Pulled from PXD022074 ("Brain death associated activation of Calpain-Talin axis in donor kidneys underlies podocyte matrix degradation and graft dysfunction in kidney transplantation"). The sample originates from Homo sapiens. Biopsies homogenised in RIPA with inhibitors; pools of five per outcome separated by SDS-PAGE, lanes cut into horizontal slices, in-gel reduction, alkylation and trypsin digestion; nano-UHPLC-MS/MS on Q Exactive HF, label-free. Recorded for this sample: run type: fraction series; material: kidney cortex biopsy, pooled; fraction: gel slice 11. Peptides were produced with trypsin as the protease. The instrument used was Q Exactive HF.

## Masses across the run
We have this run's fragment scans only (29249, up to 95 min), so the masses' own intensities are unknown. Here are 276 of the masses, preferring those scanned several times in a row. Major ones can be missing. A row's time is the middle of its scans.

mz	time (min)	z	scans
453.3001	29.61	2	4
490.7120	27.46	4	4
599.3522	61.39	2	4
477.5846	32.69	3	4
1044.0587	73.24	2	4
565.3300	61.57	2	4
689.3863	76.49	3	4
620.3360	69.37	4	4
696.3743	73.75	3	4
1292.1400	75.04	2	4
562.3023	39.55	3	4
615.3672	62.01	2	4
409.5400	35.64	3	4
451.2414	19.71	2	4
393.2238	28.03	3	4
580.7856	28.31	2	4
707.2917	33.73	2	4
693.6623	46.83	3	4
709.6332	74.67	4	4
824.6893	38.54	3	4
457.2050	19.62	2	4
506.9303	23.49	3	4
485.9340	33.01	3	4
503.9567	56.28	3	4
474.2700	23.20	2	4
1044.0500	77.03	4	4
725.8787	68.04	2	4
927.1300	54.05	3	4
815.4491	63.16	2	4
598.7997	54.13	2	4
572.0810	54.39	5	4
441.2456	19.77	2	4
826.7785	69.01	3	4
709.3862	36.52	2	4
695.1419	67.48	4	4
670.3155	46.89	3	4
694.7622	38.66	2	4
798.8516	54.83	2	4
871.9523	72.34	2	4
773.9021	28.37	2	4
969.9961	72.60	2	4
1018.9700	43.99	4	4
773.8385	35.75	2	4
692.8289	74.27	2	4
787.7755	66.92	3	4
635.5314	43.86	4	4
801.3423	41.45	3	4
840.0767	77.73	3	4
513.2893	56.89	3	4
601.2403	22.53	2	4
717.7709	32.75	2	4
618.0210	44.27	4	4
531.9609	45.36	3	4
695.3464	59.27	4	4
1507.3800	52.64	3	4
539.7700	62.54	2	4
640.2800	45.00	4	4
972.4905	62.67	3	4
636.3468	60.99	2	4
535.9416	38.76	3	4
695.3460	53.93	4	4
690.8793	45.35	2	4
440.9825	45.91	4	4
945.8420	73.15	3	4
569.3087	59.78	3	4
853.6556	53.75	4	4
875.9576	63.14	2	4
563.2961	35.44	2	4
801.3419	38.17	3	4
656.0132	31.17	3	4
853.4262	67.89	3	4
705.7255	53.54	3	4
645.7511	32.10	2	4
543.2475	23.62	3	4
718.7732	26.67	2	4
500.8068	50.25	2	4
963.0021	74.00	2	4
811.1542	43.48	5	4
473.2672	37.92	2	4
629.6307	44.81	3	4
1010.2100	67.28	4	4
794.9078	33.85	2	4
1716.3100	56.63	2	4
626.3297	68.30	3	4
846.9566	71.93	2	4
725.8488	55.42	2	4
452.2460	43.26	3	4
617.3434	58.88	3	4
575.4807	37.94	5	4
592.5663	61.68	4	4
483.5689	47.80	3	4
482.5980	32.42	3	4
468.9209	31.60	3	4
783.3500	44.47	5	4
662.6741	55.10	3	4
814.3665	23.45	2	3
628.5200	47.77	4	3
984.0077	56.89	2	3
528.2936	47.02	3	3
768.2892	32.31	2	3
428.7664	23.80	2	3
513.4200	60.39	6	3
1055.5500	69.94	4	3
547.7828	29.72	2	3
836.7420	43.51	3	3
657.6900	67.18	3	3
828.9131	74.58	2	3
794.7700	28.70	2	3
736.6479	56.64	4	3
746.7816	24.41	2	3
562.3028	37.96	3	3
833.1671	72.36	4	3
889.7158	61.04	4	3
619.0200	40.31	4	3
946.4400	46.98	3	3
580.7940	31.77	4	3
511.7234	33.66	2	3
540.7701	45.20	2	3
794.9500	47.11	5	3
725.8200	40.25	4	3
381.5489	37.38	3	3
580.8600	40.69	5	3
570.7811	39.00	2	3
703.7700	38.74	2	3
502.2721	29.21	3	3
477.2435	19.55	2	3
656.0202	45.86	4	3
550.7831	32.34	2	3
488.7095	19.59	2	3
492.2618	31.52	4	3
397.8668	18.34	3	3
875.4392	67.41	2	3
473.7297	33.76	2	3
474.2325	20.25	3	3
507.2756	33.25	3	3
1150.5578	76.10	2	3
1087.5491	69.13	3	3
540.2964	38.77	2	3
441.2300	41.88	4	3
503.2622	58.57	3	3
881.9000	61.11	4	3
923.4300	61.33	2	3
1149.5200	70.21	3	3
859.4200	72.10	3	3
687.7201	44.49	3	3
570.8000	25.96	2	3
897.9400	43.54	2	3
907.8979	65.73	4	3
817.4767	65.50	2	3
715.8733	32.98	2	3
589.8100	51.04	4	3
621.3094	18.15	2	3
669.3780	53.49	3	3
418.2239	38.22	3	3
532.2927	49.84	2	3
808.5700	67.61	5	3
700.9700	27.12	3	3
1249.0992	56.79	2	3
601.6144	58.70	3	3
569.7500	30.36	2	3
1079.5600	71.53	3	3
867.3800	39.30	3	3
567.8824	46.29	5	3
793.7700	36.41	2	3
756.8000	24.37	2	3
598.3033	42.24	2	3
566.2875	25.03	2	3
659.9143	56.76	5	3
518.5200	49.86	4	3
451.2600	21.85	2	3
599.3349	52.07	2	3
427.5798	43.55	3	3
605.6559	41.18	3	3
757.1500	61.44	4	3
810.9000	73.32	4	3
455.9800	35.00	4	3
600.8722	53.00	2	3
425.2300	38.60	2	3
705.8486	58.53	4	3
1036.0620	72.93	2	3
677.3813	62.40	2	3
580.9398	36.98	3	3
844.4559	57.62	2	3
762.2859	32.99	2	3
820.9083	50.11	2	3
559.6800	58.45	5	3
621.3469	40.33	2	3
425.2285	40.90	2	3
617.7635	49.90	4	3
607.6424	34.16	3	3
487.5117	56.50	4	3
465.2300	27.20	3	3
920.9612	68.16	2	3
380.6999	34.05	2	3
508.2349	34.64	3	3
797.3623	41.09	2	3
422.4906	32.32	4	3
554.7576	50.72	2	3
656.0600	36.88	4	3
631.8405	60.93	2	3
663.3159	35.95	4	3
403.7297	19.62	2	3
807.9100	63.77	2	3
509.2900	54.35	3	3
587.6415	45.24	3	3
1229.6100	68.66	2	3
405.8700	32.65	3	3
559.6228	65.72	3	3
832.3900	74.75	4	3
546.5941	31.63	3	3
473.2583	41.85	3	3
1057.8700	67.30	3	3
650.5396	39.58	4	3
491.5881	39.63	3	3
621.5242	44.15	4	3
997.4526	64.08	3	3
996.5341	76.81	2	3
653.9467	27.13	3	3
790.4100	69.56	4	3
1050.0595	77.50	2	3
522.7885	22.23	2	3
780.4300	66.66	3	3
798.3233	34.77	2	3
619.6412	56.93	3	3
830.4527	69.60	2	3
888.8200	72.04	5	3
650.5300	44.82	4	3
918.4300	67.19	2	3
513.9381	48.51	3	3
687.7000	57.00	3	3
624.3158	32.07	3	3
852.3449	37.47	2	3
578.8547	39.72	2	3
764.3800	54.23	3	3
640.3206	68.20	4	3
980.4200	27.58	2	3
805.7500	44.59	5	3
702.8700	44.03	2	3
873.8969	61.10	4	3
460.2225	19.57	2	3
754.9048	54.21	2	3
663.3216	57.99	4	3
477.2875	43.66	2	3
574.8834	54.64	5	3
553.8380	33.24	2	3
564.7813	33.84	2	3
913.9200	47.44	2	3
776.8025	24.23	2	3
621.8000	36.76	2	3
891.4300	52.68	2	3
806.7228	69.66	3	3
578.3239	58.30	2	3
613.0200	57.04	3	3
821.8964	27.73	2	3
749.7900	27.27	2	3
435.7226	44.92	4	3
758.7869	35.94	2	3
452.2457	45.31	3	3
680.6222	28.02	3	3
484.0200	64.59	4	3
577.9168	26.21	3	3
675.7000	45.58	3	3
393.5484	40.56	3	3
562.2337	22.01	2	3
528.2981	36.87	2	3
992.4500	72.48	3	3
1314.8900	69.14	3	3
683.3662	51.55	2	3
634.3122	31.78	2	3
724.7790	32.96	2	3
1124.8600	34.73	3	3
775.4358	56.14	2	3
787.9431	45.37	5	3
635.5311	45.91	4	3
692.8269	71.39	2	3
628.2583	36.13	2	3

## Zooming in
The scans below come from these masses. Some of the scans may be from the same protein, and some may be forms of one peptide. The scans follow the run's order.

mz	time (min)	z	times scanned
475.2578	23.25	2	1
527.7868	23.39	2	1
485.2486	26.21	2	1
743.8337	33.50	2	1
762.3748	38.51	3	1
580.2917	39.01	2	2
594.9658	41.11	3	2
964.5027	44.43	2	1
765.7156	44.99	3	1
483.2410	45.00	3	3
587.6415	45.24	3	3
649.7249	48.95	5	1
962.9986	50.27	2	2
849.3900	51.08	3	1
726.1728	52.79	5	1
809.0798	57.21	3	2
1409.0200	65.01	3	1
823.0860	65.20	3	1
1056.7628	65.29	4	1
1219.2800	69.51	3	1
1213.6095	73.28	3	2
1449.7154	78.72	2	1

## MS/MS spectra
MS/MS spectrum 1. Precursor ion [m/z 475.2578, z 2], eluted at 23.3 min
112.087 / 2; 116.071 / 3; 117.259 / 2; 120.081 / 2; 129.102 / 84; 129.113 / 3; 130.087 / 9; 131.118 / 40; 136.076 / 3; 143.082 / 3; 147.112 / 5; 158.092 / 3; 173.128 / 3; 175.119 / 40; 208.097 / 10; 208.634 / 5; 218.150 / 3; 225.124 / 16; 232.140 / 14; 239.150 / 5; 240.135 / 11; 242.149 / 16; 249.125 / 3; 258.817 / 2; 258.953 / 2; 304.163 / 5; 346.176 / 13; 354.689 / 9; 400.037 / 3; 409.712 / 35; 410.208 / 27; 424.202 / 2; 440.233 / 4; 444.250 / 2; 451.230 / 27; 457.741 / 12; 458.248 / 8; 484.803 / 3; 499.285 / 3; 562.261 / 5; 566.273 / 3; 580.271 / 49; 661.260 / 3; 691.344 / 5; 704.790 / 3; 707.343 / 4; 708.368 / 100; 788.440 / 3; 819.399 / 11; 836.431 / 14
Peak labels:
- 175.119: y1
- 304.163: y2
- 451.230: y3
- 580.271: y4
- 708.368: y5
- 354.689: y5++
- 836.431: y6
- 242.149: b2
- 499.285: b4
- 158.092: y1-NH3
- 562.261: y4-H2O
- 691.344: y5-NH3
- 346.176: y5-NH3++
- 819.399: y6-NH3
- 409.712: y6-H2O++
- 410.208: y6-NH3++
- 225.124: b2-NH3
- 112.087: imm R-NH3
- 120.081: imm F
- 129.113: imm R
Peptide call: LQKEFER (0.99)

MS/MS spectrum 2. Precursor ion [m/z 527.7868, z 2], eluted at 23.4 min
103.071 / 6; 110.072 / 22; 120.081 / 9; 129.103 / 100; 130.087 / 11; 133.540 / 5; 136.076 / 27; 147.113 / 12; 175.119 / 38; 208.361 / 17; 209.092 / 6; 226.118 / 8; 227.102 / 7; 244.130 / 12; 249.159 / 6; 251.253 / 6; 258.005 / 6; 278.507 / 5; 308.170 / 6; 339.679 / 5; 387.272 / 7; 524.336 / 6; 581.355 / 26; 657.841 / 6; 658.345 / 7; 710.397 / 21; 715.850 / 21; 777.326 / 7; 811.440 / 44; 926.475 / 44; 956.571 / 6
Peak labels:
- 175.119: y1
- 387.272: y3
- 524.336: y4
- 581.355: y5
- 710.397: y6
- 811.440: y7
- 926.475: y8
- 244.130: b2
- 226.118: b2-H2O
- 227.102: b2-NH3
- 308.170: int. GHL
- 110.072: imm H
Peptide call: KDTEGHLVR (0.99)

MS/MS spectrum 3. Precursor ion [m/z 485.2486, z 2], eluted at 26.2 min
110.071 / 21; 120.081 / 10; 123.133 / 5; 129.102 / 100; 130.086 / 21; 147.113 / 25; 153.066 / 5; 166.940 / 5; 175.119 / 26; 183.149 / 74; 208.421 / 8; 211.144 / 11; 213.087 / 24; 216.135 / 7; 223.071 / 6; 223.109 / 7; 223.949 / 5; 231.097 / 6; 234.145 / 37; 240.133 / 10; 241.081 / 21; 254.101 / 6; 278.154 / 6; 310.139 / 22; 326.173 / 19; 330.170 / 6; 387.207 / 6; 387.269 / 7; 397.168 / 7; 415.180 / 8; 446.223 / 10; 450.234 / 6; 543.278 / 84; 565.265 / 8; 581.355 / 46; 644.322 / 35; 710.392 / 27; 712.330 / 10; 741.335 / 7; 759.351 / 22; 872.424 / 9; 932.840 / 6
Peak labels:
- 147.113: y1
- 234.145: y2
- 446.223: y4
- 543.278: y5
- 644.322: y6
- 759.351: y7
- 872.424: y8
- 211.144: b2
- 326.173: b3
- 129.102: y1-H2O
- 130.086: y1-NH3
- 216.135: y2-H2O
- 741.335: y7-H2O
- 183.149: a2
- 213.087: int. PD
- 310.139: int. PPD
- 397.168: int. PPDS
Peptide call: PLDTPPDSK (0.99)

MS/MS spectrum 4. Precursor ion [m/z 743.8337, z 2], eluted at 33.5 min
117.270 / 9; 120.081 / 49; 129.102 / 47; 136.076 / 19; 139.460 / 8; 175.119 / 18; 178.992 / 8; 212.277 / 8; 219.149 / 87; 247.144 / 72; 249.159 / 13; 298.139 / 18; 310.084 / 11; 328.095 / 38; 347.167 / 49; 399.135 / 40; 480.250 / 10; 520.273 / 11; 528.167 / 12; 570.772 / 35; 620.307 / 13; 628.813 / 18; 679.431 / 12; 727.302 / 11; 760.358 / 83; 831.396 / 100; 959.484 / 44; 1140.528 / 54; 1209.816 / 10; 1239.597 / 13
Peak labels:
- 175.119: y1
- 347.167: y3
- 760.358: y7
- 831.396: y8
- 959.484: y9
- 480.250: y9++
- 628.813: y12++
- 328.095: b3
- 399.135: b4
- 528.167: b5
- 727.302: b7
- 1239.597: y12-NH3
- 620.307: y12-NH3++
- 310.084: b3-H2O
- 298.139: int. PAE
Peptide call: C[Pyro-carbamidomethyl]SPAEKAGLQDGDR (0.75) or none of these (0.25)

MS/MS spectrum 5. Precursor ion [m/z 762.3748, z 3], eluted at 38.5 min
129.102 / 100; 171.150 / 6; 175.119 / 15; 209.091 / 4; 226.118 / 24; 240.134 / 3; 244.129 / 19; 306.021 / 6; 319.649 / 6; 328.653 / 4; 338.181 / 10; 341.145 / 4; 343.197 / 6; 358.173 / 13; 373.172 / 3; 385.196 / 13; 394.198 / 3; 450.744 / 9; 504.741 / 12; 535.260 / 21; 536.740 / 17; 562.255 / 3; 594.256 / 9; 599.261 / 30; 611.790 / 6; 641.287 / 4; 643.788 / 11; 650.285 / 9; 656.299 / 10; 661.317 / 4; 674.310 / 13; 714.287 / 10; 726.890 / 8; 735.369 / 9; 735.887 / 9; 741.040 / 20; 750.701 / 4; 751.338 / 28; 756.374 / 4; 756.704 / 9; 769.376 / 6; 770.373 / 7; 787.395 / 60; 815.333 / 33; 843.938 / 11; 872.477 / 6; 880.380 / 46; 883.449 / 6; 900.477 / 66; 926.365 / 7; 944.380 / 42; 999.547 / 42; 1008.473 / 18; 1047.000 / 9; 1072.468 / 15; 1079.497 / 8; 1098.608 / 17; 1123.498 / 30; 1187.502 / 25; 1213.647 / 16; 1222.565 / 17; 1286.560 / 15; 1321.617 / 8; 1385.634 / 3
Peak labels:
- 175.119: y1
- 338.181: y2
- 599.261: y4
- 714.287: y5
- 815.333: y6
- 944.380: y7
- 1072.468: y8
- 536.740: y8++
- 1187.502: y9
- 594.256: y9++
- 1286.560: y10
- 643.788: y10++
- 1385.634: y11
- 358.173: b4
- 674.310: b7
- 787.395: b8
- 394.198: b8++
- 900.477: b9
- 450.744: b9++
- 999.547: b10
- 1098.608: b11
- 1213.647: b12
- 735.887: b14++
- 843.938: b16++
- 535.260: y4-CH4SO
- 650.285: y5-CH4SO
- 751.338: y6-CH4SO
- 880.380: y7-CH4SO
- 926.365: y7-H2O
- 1008.473: y8-CH4SO
- 504.741: y8-CH4SO++
- 1123.498: y9-CH4SO
- 562.255: y9-CH4SO++
- 1222.565: y10-CH4SO
- 611.790: y10-CH4SO++
- 226.118: b3-NH3
- 341.145: b4-NH3
- 656.299: b7-H2O
- 328.653: b7-H2O++
- 769.376: b8-H2O
- 770.373: b8-NH3
- 385.196: b8-H2O++
- 883.449: b9-NH3
- 726.890: b14-H2O++
- 1047.000: b19-H2O++
- 741.040: precursor-CH4SO+++
- 756.374: precursor-H2O+++
- 756.704: precursor-NH3+++
- 244.129: int. DK
- 343.197: int. VDK
- 373.172: int. DKE
Peptide call: KGGDQTSLLVVDKETDNM[Oxidation]YR (0.99)

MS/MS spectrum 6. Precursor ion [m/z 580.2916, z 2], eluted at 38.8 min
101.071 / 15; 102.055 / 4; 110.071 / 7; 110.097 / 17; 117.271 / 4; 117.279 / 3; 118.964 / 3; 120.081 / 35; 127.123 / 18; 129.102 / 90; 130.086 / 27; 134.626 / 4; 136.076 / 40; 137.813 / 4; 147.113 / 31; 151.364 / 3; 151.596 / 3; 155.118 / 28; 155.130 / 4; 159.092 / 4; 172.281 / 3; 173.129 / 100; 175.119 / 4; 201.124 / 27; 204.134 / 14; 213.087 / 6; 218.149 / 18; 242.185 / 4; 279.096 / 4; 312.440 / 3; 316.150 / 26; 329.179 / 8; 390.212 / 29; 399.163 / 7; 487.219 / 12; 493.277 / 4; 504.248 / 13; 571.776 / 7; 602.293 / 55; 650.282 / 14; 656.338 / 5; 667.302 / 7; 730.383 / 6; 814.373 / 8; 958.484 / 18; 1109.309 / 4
Peak labels:
- 147.113: y1
- 218.149: y2
- 493.277: y4
- 656.338: y5
- 155.118: b1
- 504.248: b4
- 667.302: b5
- 814.373: b6
- 129.102: y1-H2O
- 130.086: y1-NH3
- 201.124: y2-NH3
- 329.179: y3-NH3
- 487.219: b4-NH3
- 650.282: b5-NH3
- 127.123: a1
- 571.776: precursor-NH3++
- 279.096: int. YD
- 101.071: imm Q
- 120.081: imm F
- 136.076: imm Y
Peptide call: [Delta:H(2)C(2)]-KAYDYFQAK (0.85) or none of these (0.15)

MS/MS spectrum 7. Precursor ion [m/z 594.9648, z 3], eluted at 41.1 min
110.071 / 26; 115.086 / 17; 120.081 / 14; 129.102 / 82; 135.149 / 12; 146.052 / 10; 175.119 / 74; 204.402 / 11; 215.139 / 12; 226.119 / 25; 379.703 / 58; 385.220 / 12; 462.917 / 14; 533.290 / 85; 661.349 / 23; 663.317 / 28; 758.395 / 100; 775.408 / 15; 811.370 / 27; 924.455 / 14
Peak labels:
- 175.119: y1
- 533.290: y5
- 661.349: y6
- 758.395: y7
- 379.703: y7++
- 811.370: b7
- 924.455: b8
- 215.139: int. IT
- 226.119: int. PQ
Peptide call: KGVYM[Oxidation]TDITPQGVAMR (0.90)

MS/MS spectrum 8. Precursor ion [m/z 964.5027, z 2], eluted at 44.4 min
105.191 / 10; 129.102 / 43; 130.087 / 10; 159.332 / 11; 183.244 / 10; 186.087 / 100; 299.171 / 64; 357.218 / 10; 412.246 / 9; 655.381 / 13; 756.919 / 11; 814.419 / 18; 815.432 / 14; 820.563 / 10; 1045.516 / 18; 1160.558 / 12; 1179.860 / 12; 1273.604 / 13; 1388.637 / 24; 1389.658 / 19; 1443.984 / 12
Peak labels:
- 814.419: y8
- 1045.516: y11
- 1160.558: y12
- 1273.604: y13
- 1388.637: y14
- 815.432: y16++
- 186.087: b2
- 299.171: b3
- 655.381: b6
- 129.102: y1-H2O
- 130.087: y1-NH3
Peptide call: GQIIKDIDSGSPAEEAGLK (0.90)

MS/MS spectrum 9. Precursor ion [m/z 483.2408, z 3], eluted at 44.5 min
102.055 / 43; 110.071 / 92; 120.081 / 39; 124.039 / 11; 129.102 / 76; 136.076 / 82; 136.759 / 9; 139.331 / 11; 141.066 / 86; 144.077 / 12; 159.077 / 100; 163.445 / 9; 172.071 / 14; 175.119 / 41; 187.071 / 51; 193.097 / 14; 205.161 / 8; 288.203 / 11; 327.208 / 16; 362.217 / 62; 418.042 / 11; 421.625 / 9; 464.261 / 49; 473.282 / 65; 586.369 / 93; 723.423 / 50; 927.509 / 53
Peak labels:
- 175.119: y1
- 288.203: y2
- 473.282: y4
- 586.369: y5
- 723.423: y6
- 362.217: y6++
- 927.509: y8
- 464.261: y8++
- 187.071: b2
- 159.077: a2
- 144.077: int. NG-CO
- 172.071: int. NG
- 102.055: imm E
- 110.071: imm H
- 120.081: imm F
- 136.076: imm Y
Peptide call: GENGYGFHLNAIR (0.99)

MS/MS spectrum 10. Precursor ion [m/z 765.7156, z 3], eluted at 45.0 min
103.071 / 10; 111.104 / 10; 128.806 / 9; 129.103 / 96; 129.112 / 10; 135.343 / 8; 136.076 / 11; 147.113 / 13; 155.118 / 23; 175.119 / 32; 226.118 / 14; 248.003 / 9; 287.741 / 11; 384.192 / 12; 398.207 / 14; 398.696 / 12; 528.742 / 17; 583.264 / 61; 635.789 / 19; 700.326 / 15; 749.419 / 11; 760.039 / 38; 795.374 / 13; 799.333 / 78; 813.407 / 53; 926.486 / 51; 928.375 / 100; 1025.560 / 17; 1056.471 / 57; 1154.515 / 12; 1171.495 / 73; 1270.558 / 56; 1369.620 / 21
Peak labels:
- 175.119: y1
- 583.264: y4
- 799.333: y6
- 928.375: y7
- 1056.471: y8
- 528.742: y8++
- 1171.495: y9
- 1270.558: y10
- 635.789: y10++
- 1369.620: y11
- 155.118: b1
- 384.192: b4
- 700.326: b7
- 813.407: b8
- 926.486: b9
- 1025.560: b10
- 398.207: b8-H2O++
- 398.696: b8-NH3++
- 760.039: precursor-NH3+++
- 129.112: imm R
- 136.076: imm Y
Peptide call: [Delta:H(2)C(2)]-KGGDQTSLLVVDKETDNMYR (0.65) or none of these (0.35)

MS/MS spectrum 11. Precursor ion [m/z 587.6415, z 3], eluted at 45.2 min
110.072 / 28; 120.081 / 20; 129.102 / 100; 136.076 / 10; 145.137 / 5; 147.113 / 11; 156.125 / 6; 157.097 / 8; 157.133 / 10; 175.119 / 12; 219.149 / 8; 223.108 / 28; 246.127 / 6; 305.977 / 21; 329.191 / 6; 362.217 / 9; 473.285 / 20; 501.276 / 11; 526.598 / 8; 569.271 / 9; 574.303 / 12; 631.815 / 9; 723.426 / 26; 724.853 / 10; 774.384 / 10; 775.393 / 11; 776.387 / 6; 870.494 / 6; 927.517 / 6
Relative to scan 9, this peptide measures about 313.20 Da heavier. The peaks in common include that scan's y1, y4, y6, y6++ and y8.
Peak labels:
- 175.119: y1
- 473.285: y4
- 723.426: y6
- 362.217: y6++
- 870.494: y7
- 927.517: y8
- 574.303: y10++
- 631.815: y11++
- 724.853: y13++
- 157.133: a2
- 110.072: imm H
- 120.081: imm F
- 136.076: imm Y
Peptide call: LAKGEN[Deamidated]GYGFHLNAIR (0.90)

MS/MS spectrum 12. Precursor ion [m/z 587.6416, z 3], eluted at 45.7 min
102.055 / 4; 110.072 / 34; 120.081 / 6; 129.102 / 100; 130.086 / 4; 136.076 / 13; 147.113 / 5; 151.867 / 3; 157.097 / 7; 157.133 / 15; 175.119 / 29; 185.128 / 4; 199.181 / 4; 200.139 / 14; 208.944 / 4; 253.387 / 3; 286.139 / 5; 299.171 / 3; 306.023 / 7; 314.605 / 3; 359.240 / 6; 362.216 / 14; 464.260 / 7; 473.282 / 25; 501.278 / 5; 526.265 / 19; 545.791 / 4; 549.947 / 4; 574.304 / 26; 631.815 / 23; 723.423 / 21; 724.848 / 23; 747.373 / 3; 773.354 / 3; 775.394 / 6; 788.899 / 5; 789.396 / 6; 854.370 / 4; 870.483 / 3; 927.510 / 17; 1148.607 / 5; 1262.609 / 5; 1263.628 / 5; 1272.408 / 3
The same precursor as scan 11 and at about the same time. The peaks in common include that scan's y4, y6, y6++, y7, y8, y10++, y11++ and y13++.
Peak labels:
- 175.119: y1
- 359.240: y3
- 473.282: y4
- 723.423: y6
- 362.216: y6++
- 870.483: y7
- 927.510: y8
- 464.260: y8++
- 545.791: y9++
- 574.304: y10++
- 1262.609: y11
- 631.815: y11++
- 724.848: y13++
- 788.899: y14++
- 526.265: y14+++
- 549.947: y15+++
- 185.128: b2
- 157.133: a2
- 200.139: int. AK
- 299.171: int. LNA
- 102.055: imm E
- 110.072: imm H
- 120.081: imm F
- 136.076: imm Y
- 789.396: y14++ M+1
Peptide call: LAKGEN[Deamidated]GYGFHLNAIR (0.99)

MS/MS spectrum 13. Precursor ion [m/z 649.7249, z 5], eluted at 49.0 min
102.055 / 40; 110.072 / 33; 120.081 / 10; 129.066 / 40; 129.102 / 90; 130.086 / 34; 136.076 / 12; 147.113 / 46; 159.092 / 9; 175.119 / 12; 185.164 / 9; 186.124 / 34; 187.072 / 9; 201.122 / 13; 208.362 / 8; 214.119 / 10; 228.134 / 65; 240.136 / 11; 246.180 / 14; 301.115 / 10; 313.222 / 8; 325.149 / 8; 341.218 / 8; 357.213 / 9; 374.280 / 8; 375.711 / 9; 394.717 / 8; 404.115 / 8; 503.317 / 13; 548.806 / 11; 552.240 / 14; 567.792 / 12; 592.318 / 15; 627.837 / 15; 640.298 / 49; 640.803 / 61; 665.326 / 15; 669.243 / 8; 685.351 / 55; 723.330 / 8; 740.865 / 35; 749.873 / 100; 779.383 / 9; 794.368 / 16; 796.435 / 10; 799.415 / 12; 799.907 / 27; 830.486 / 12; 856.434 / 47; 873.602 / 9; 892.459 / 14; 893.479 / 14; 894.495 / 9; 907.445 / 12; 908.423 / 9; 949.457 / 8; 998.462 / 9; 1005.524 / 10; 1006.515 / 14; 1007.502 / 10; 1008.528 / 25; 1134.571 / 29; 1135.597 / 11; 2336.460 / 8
Peak labels:
- 147.113: y1
- 246.180: y2
- 374.280: y3
- 503.317: y4
- 830.486: y7
- 548.806: y9++
- 592.318: y10++
- 627.837: y11++
- 685.351: y12++
- 749.873: y13++
- 799.415: y14++
- 856.434: y15++
- 949.457: y17++
- 129.066: b2
- 228.134: b3
- 341.218: b4
- 779.383: b8
- 892.459: b9
- 1005.524: b10
- 1134.571: b11
- 567.792: b11++
- 129.102: y1-H2O
- 130.086: y1-NH3
- 740.865: y13-H2O++
- 313.222: a4
- 186.124: int. VN-CO
- 187.072: int. AD
- 214.119: int. VN
- 301.115: int. NGE
- 357.213: int. VEK
- 102.055: imm E
- 110.072: imm H
Peptide call: AGVLADDHLIEVNGENVEDASHEEVVEKVK (0.99)

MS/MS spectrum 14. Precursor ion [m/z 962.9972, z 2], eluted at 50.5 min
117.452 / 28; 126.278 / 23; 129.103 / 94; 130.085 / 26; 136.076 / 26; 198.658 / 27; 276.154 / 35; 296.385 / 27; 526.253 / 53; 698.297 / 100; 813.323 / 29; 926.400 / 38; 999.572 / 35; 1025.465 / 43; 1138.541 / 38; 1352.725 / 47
Peak labels:
- 276.154: y2
- 526.253: y4
- 698.297: y6
- 813.323: y7
- 926.400: y8
- 1025.465: y9
- 1138.541: y10
- 999.572: b10
- 129.103: y1-H2O
- 130.085: y1-NH3
- 136.076: imm Y
Peptide call: KSGNSVTLLVLDGDSYEK (0.90)

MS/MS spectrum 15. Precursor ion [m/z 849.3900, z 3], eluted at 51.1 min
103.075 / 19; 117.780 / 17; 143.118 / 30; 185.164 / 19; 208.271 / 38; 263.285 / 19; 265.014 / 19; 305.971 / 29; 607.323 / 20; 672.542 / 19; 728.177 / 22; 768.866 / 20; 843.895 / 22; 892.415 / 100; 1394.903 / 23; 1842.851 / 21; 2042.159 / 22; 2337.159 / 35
Peak labels:
- 607.323: y10++
- 843.895: y14++
- 892.415: y15++
- 143.118: a2
Peptide call: VATTEMEPGWDDLVRERNESNP selected as M+1 (0.60) or none of these (0.40)

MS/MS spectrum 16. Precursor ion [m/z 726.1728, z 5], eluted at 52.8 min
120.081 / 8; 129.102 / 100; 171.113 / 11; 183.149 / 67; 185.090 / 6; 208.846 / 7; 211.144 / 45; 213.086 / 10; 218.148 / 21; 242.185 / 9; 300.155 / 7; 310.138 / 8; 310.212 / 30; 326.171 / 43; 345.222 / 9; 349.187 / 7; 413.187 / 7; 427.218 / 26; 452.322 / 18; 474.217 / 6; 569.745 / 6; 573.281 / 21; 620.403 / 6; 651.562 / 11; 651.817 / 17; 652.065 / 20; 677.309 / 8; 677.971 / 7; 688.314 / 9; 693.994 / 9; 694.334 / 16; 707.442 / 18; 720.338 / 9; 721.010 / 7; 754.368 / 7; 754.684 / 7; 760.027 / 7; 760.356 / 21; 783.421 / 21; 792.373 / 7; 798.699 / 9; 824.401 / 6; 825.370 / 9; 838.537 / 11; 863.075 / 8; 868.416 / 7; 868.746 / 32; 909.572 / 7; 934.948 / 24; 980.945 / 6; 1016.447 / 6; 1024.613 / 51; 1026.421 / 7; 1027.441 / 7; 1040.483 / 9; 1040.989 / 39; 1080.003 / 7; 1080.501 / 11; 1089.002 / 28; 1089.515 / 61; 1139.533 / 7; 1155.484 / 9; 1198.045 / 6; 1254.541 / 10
Peak labels:
- 218.148: y2
- 349.187: y3
- 573.281: y5
- 688.314: y6
- 825.370: y7
- 413.187: y7++
- 1155.484: y10
- 1254.541: y11
- 677.309: y12++
- 1040.483: y19++
- 693.994: y19+++
- 1089.002: y20++
- 1139.533: y21++
- 760.027: y21+++
- 868.416: y24+++
- 242.185: b2
- 452.322: b4
- 838.537: b8
- 909.572: b9
- 1024.613: b10
- 129.102: y1-H2O
- 1080.003: y20-H2O++
- 1080.501: y20-NH3++
- 620.403: b6-H2O
- 707.442: b7-H2O
- 300.155: int. LAD
- 310.138: int. PPD
- 310.212: int. PIV
- 326.171: int. DPL
- 427.218: int. PLDT
- 694.334: y19+++ M+1
Peptide call: KIPIVSSLADPLDTPPDSKEGIVVESNHDSHMAK (0.90)

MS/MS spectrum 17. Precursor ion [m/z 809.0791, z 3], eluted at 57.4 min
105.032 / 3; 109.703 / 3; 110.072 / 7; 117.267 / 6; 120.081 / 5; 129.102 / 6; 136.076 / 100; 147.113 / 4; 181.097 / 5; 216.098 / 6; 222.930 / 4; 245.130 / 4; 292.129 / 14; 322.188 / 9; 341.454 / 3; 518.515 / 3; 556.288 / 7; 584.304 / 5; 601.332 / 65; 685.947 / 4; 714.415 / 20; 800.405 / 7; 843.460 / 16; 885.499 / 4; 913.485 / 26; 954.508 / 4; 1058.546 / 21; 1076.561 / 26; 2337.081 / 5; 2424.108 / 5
Peak labels:
- 147.113: y1
- 601.332: y6
- 714.415: y7
- 843.460: y8
- 1058.546: y10
- 322.188: b3
- 556.288: b5
- 800.405: b7
- 913.485: b8
- 1076.561: b9
- 129.102: y1-H2O
- 584.304: y6-NH3
- 885.499: a8
- 216.098: int. QS
- 245.130: int. PF
- 292.129: int. YQ
- 110.072: imm H
- 120.081: imm F
- 136.076: imm Y
Peptide call: LAHFSPFLYYQSQELPNGSVK (0.99)

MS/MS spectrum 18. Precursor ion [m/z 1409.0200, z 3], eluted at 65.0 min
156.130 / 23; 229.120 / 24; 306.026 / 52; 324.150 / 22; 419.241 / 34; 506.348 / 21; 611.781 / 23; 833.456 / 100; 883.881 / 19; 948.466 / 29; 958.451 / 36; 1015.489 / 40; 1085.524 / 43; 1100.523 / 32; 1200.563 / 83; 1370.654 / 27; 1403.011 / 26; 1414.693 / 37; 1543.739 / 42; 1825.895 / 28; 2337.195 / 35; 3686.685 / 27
Peak labels:
- 419.241: y3
- 833.456: y7
- 948.466: y8
- 1085.524: y9
- 1200.563: y10
- 1414.693: y12
- 1543.739: y13
- 958.451: y17++
- 1825.895: y34++
- 229.120: b2
- 1370.654: b14
- 1403.011: precursor-H2O+++
Peptide call: DIDSGSPAEEAGLKNNDLVVAVN[Deamidated]GESVETLDHDSVVEMIR (0.30) or DIDSGSPAEEAGLKN[Deamidated]NDLVVAVNGESVETLDHDSVVEMIR (0.20) or DIDSGSPAEEAGLKNN[Deamidated]DLVVAVNGESVETLDHDSVVEMIR (0.20) or DIDSGSPAEEAGLKNNDLVVAVNGESVETLDHDSVVEMIR selected as M+1 (0.20)
A deamidated peptide is hard to tell from a heavier isotope of the unmodified one.

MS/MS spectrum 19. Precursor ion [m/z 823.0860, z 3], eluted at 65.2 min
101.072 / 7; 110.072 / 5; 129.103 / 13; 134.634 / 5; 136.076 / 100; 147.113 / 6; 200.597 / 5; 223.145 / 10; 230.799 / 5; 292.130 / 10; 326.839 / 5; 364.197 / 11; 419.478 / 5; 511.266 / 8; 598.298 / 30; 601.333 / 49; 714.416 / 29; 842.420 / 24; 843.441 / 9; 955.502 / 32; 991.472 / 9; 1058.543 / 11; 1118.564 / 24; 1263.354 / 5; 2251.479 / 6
Compared with scan 17, this peptide measures about 42.02 Da heavier. The peaks in common include that scan's y1, y6, y7 and y10. Moved by the same mass: scan 17's b5 to 598.298, b7 to 842.420, b8 to 955.502, b9 to 1118.564.
Peak labels:
- 147.113: y1
- 601.333: y6
- 714.416: y7
- 1058.543: y10
- 364.197: b3
- 511.266: b4
- 598.298: b5
- 842.420: b7
- 955.502: b8
- 1118.564: b9
- 129.103: y1-H2O
- 292.130: int. YQ
- 101.072: imm Q
- 110.072: imm H
- 136.076: imm Y
Peptide call: [Acetyl]-LAHFSPFLYYQSQELPNGSVK (0.80) or none of these (0.20)

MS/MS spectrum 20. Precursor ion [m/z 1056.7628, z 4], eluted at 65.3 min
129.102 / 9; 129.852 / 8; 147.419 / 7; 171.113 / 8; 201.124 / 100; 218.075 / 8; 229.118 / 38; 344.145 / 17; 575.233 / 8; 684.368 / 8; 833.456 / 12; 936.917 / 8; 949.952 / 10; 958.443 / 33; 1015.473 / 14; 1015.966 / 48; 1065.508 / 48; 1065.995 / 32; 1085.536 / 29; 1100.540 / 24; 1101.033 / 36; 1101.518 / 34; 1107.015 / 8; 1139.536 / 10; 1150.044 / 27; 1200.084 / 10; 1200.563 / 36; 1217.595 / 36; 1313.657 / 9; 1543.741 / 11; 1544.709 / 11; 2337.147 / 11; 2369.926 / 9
Peak labels:
- 833.456: y7
- 1085.536: y9
- 1200.563: y10
- 1313.657: y11
- 1543.741: y13
- 958.443: y17++
- 1015.473: y18++
- 1100.540: y20++
- 1150.044: y21++
- 229.118: b2
- 344.145: b3
- 575.233: b6
- 949.952: y17-NH3++
- 201.124: a2
- 171.113: int. GL
- 1101.033: y20++ M+1
Peptide call: DIDSGSPAEEAGLKNNDLVVAVNGESVETLDHDSVVEMIR (0.90)

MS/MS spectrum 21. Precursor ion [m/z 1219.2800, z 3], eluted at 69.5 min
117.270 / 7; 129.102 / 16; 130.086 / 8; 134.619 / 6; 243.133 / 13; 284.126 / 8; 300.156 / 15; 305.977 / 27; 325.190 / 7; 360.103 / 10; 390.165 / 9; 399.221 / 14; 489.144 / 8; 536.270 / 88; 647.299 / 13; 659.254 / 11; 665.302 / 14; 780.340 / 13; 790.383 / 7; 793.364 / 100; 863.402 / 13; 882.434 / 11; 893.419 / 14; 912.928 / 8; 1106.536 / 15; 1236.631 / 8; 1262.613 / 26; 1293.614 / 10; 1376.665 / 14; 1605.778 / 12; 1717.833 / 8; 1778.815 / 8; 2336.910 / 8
Peak labels:
- 536.270: y4
- 665.302: y5
- 780.340: y6
- 893.419: y7
- 1106.536: y9
- 1262.613: y11
- 1376.665: y12
- 1717.833: y15
- 300.156: b6++
- 882.434: b9
- 1236.631: b13
- 129.102: y1-H2O
- 130.086: y1-NH3
- 647.299: y5-H2O
- 243.133: int. LE
- 360.103: int. DED
- 390.165: int. EPY
- 489.144: int. EDED
Peptide call: EVQKGGPADLAGLEDEDVIIEVNGVNVLDEPYEK selected as M+2 (0.85) or none of these (0.15)

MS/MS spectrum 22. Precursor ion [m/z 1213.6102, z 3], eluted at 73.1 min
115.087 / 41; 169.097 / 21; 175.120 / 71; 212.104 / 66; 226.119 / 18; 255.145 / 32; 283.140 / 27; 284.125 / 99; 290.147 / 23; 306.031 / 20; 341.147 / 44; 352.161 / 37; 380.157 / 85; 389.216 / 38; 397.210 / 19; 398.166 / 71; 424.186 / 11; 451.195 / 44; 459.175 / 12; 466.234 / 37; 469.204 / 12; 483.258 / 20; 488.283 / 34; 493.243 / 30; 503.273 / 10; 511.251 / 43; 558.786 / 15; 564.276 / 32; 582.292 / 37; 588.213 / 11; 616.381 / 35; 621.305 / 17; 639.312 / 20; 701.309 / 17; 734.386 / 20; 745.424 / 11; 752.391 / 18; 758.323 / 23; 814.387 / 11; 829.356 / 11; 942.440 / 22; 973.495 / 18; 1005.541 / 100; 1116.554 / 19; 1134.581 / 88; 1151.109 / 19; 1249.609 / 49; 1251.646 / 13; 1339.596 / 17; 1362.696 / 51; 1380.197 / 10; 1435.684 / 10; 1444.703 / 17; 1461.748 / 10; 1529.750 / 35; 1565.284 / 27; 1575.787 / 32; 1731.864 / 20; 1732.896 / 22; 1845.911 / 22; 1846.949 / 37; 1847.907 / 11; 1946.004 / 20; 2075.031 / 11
Peak labels:
- 175.120: y1
- 290.147: y2
- 389.216: y3
- 488.283: y4
- 616.381: y5
- 745.424: y6
- 1005.541: y8
- 503.273: y8++
- 1134.581: y9
- 1249.609: y10
- 1362.696: y11
- 1461.748: y12
- 1575.787: y13
- 1731.864: y15
- 1845.911: y16
- 212.104: b3
- 283.140: b4
- 398.166: b5
- 511.251: b6
- 582.292: b7
- 639.312: b8
- 752.391: b9
- 1339.596: b14
- 1116.554: y9-H2O
- 558.786: y9-H2O++
- 1435.684: y25-NH3++
- 380.157: b5-H2O
- 493.243: b6-H2O
- 564.276: b7-H2O
- 621.305: b8-H2O
- 734.386: b9-H2O
- 255.145: a4
- 483.258: a6
- 169.097: int. PA
- 226.119: int. GPA
- 284.125: int. PAD
- 341.147: int. GPAD
- 397.210: int. PADL
- 459.175: int. DEDV
Peptide call: GGPADLAGLEDEDVIIEVNGVNVLDEPYEKVVDR (0.99)

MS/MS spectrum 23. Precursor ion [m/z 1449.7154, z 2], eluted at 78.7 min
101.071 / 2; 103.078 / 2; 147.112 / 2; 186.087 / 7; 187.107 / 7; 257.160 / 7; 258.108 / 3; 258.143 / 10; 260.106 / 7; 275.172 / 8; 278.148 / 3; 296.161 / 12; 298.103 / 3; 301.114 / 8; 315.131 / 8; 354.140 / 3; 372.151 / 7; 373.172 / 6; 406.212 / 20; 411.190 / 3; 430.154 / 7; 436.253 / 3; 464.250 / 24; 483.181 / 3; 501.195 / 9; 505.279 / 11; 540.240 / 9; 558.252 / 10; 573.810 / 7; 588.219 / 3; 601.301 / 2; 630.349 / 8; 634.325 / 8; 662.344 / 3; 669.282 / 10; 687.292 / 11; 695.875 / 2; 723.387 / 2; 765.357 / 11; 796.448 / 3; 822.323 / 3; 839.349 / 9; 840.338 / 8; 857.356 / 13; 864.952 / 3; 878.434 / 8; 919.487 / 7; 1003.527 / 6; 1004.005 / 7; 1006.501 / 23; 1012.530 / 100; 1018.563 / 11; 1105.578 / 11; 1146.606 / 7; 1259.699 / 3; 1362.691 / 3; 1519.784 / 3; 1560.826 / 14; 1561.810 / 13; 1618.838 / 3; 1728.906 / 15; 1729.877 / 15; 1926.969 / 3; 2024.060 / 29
Peak labels:
- 147.112: y1
- 275.172: y2
- 406.212: y3
- 505.279: y4
- 634.325: y5
- 765.357: y6
- 878.434: y7
- 1006.501: y9
- 1105.578: y10
- 1362.691: y13
- 1560.826: y15
- 1728.906: y17
- 864.952: y17++
- 1926.969: y19
- 2024.060: y20
- 1012.530: y20++
- 187.107: b2
- 258.143: b3
- 373.172: b4
- 558.252: b6
- 687.292: b7
- 257.160: y2-H2O
- 723.387: y14-H2O++
- 1003.527: y20-H2O++
- 1004.005: y20-NH3++
- 540.240: b6-H2O
- 669.282: b7-H2O
- 857.356: b9-H2O
- 186.087: int. GQ
- 258.108: int. QE
- 260.106: int. MQ
- 278.148: int. TPP-H2O
- 296.161: int. TPP
- 301.114: int. DGQ
- 315.131: int. GQE
- 372.151: int. ADGQ
- 430.154: int. DGQE
- 464.250: int. PPTPA
- 101.071: imm Q
Peptide call: SVADGQESTPPTPAPTSGIVGALMEVMQK (0.99)

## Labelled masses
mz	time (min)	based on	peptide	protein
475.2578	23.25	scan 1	LQKEFER	EPM2AIP1
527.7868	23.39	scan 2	KDTEGHLVR	PDZK1
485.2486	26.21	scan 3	PLDTPPDSK	PDZK1 (or a close relative)
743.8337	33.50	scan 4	C[Pyro-carbamidomethyl]SPAEKAGLQDGDR (uncertain)	PDZK1, if the peptide is right
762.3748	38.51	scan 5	KGGDQTSLLVVDKETDNM[Oxidation]YR	PDZK1 (or a close relative)
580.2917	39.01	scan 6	[Delta:H(2)C(2)]-KAYDYFQAK	PDZK1 (or a close relative)
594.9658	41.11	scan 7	KGVYM[Oxidation]TDITPQGVAMR	PDZK1 (or a close relative)
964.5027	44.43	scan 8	GQIIKDIDSGSPAEEAGLK	PDZK1 (or a close relative)
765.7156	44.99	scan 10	[Delta:H(2)C(2)]-KGGDQTSLLVVDKETDNMYR (uncertain)	PDZK1 (or a close relative), if the peptide is right
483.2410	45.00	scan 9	GENGYGFHLNAIR	PDZK1 (or a close relative)
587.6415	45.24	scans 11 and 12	LAKGEN[Deamidated]GYGFHLNAIR	PDZK1 (or a close relative)
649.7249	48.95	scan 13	AGVLADDHLIEVNGENVEDASHEEVVEKVK	PDZK1 (or a close relative)
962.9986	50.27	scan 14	KSGNSVTLLVLDGDSYEK	PDZK1
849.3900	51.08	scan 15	VATTEMEPGWDDLVRERNESNP selected as M+1 (uncertain)	EPM2AIP1, if the peptide is right
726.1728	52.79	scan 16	KIPIVSSLADPLDTPPDSKEGIVVESNHDSHMAK	PDZK1
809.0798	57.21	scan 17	LAHFSPFLYYQSQELPNGSVK	PDZK1 (or a close relative)
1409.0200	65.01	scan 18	DIDSGSPAEEAGLKNNDLVVAVN[Deamidated]GESVETLDHDSVVEMIR (uncertain)	PDZK1 (or a close relative)
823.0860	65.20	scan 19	[Acetyl]-LAHFSPFLYYQSQELPNGSVK (uncertain)	PDZK1 (or a close relative), if the peptide is right
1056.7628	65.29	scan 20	DIDSGSPAEEAGLKNNDLVVAVNGESVETLDHDSVVEMIR	PDZK1 (or a close relative)
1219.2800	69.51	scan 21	EVQKGGPADLAGLEDEDVIIEVNGVNVLDEPYEK selected as M+2	PDZK1 (or a close relative)
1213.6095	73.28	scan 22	GGPADLAGLEDEDVIIEVNGVNVLDEPYEKVVDR	PDZK1 (or a close relative)
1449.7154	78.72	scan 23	SVADGQESTPPTPAPTSGIVGALMEVMQK	WASL

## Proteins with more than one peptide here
- Scans 2, 3, 5, 6, 7, 8, 9, 11, 12, 13, 14, 16, 17, 18, 20, 21 and 22: 15 peptides of Na(+)/H(+) exchange regulatory cofactor NHE-RF3 (PDZK1, Q5T2W1). These scans cover residues 28-36, 77-94, 156-201, 265-350, 381-396, 405-442 and 458-500 of its 519 residues. 12 of the peptides could also come from a close relative. Scans 4, 10 and 19 may belong here too.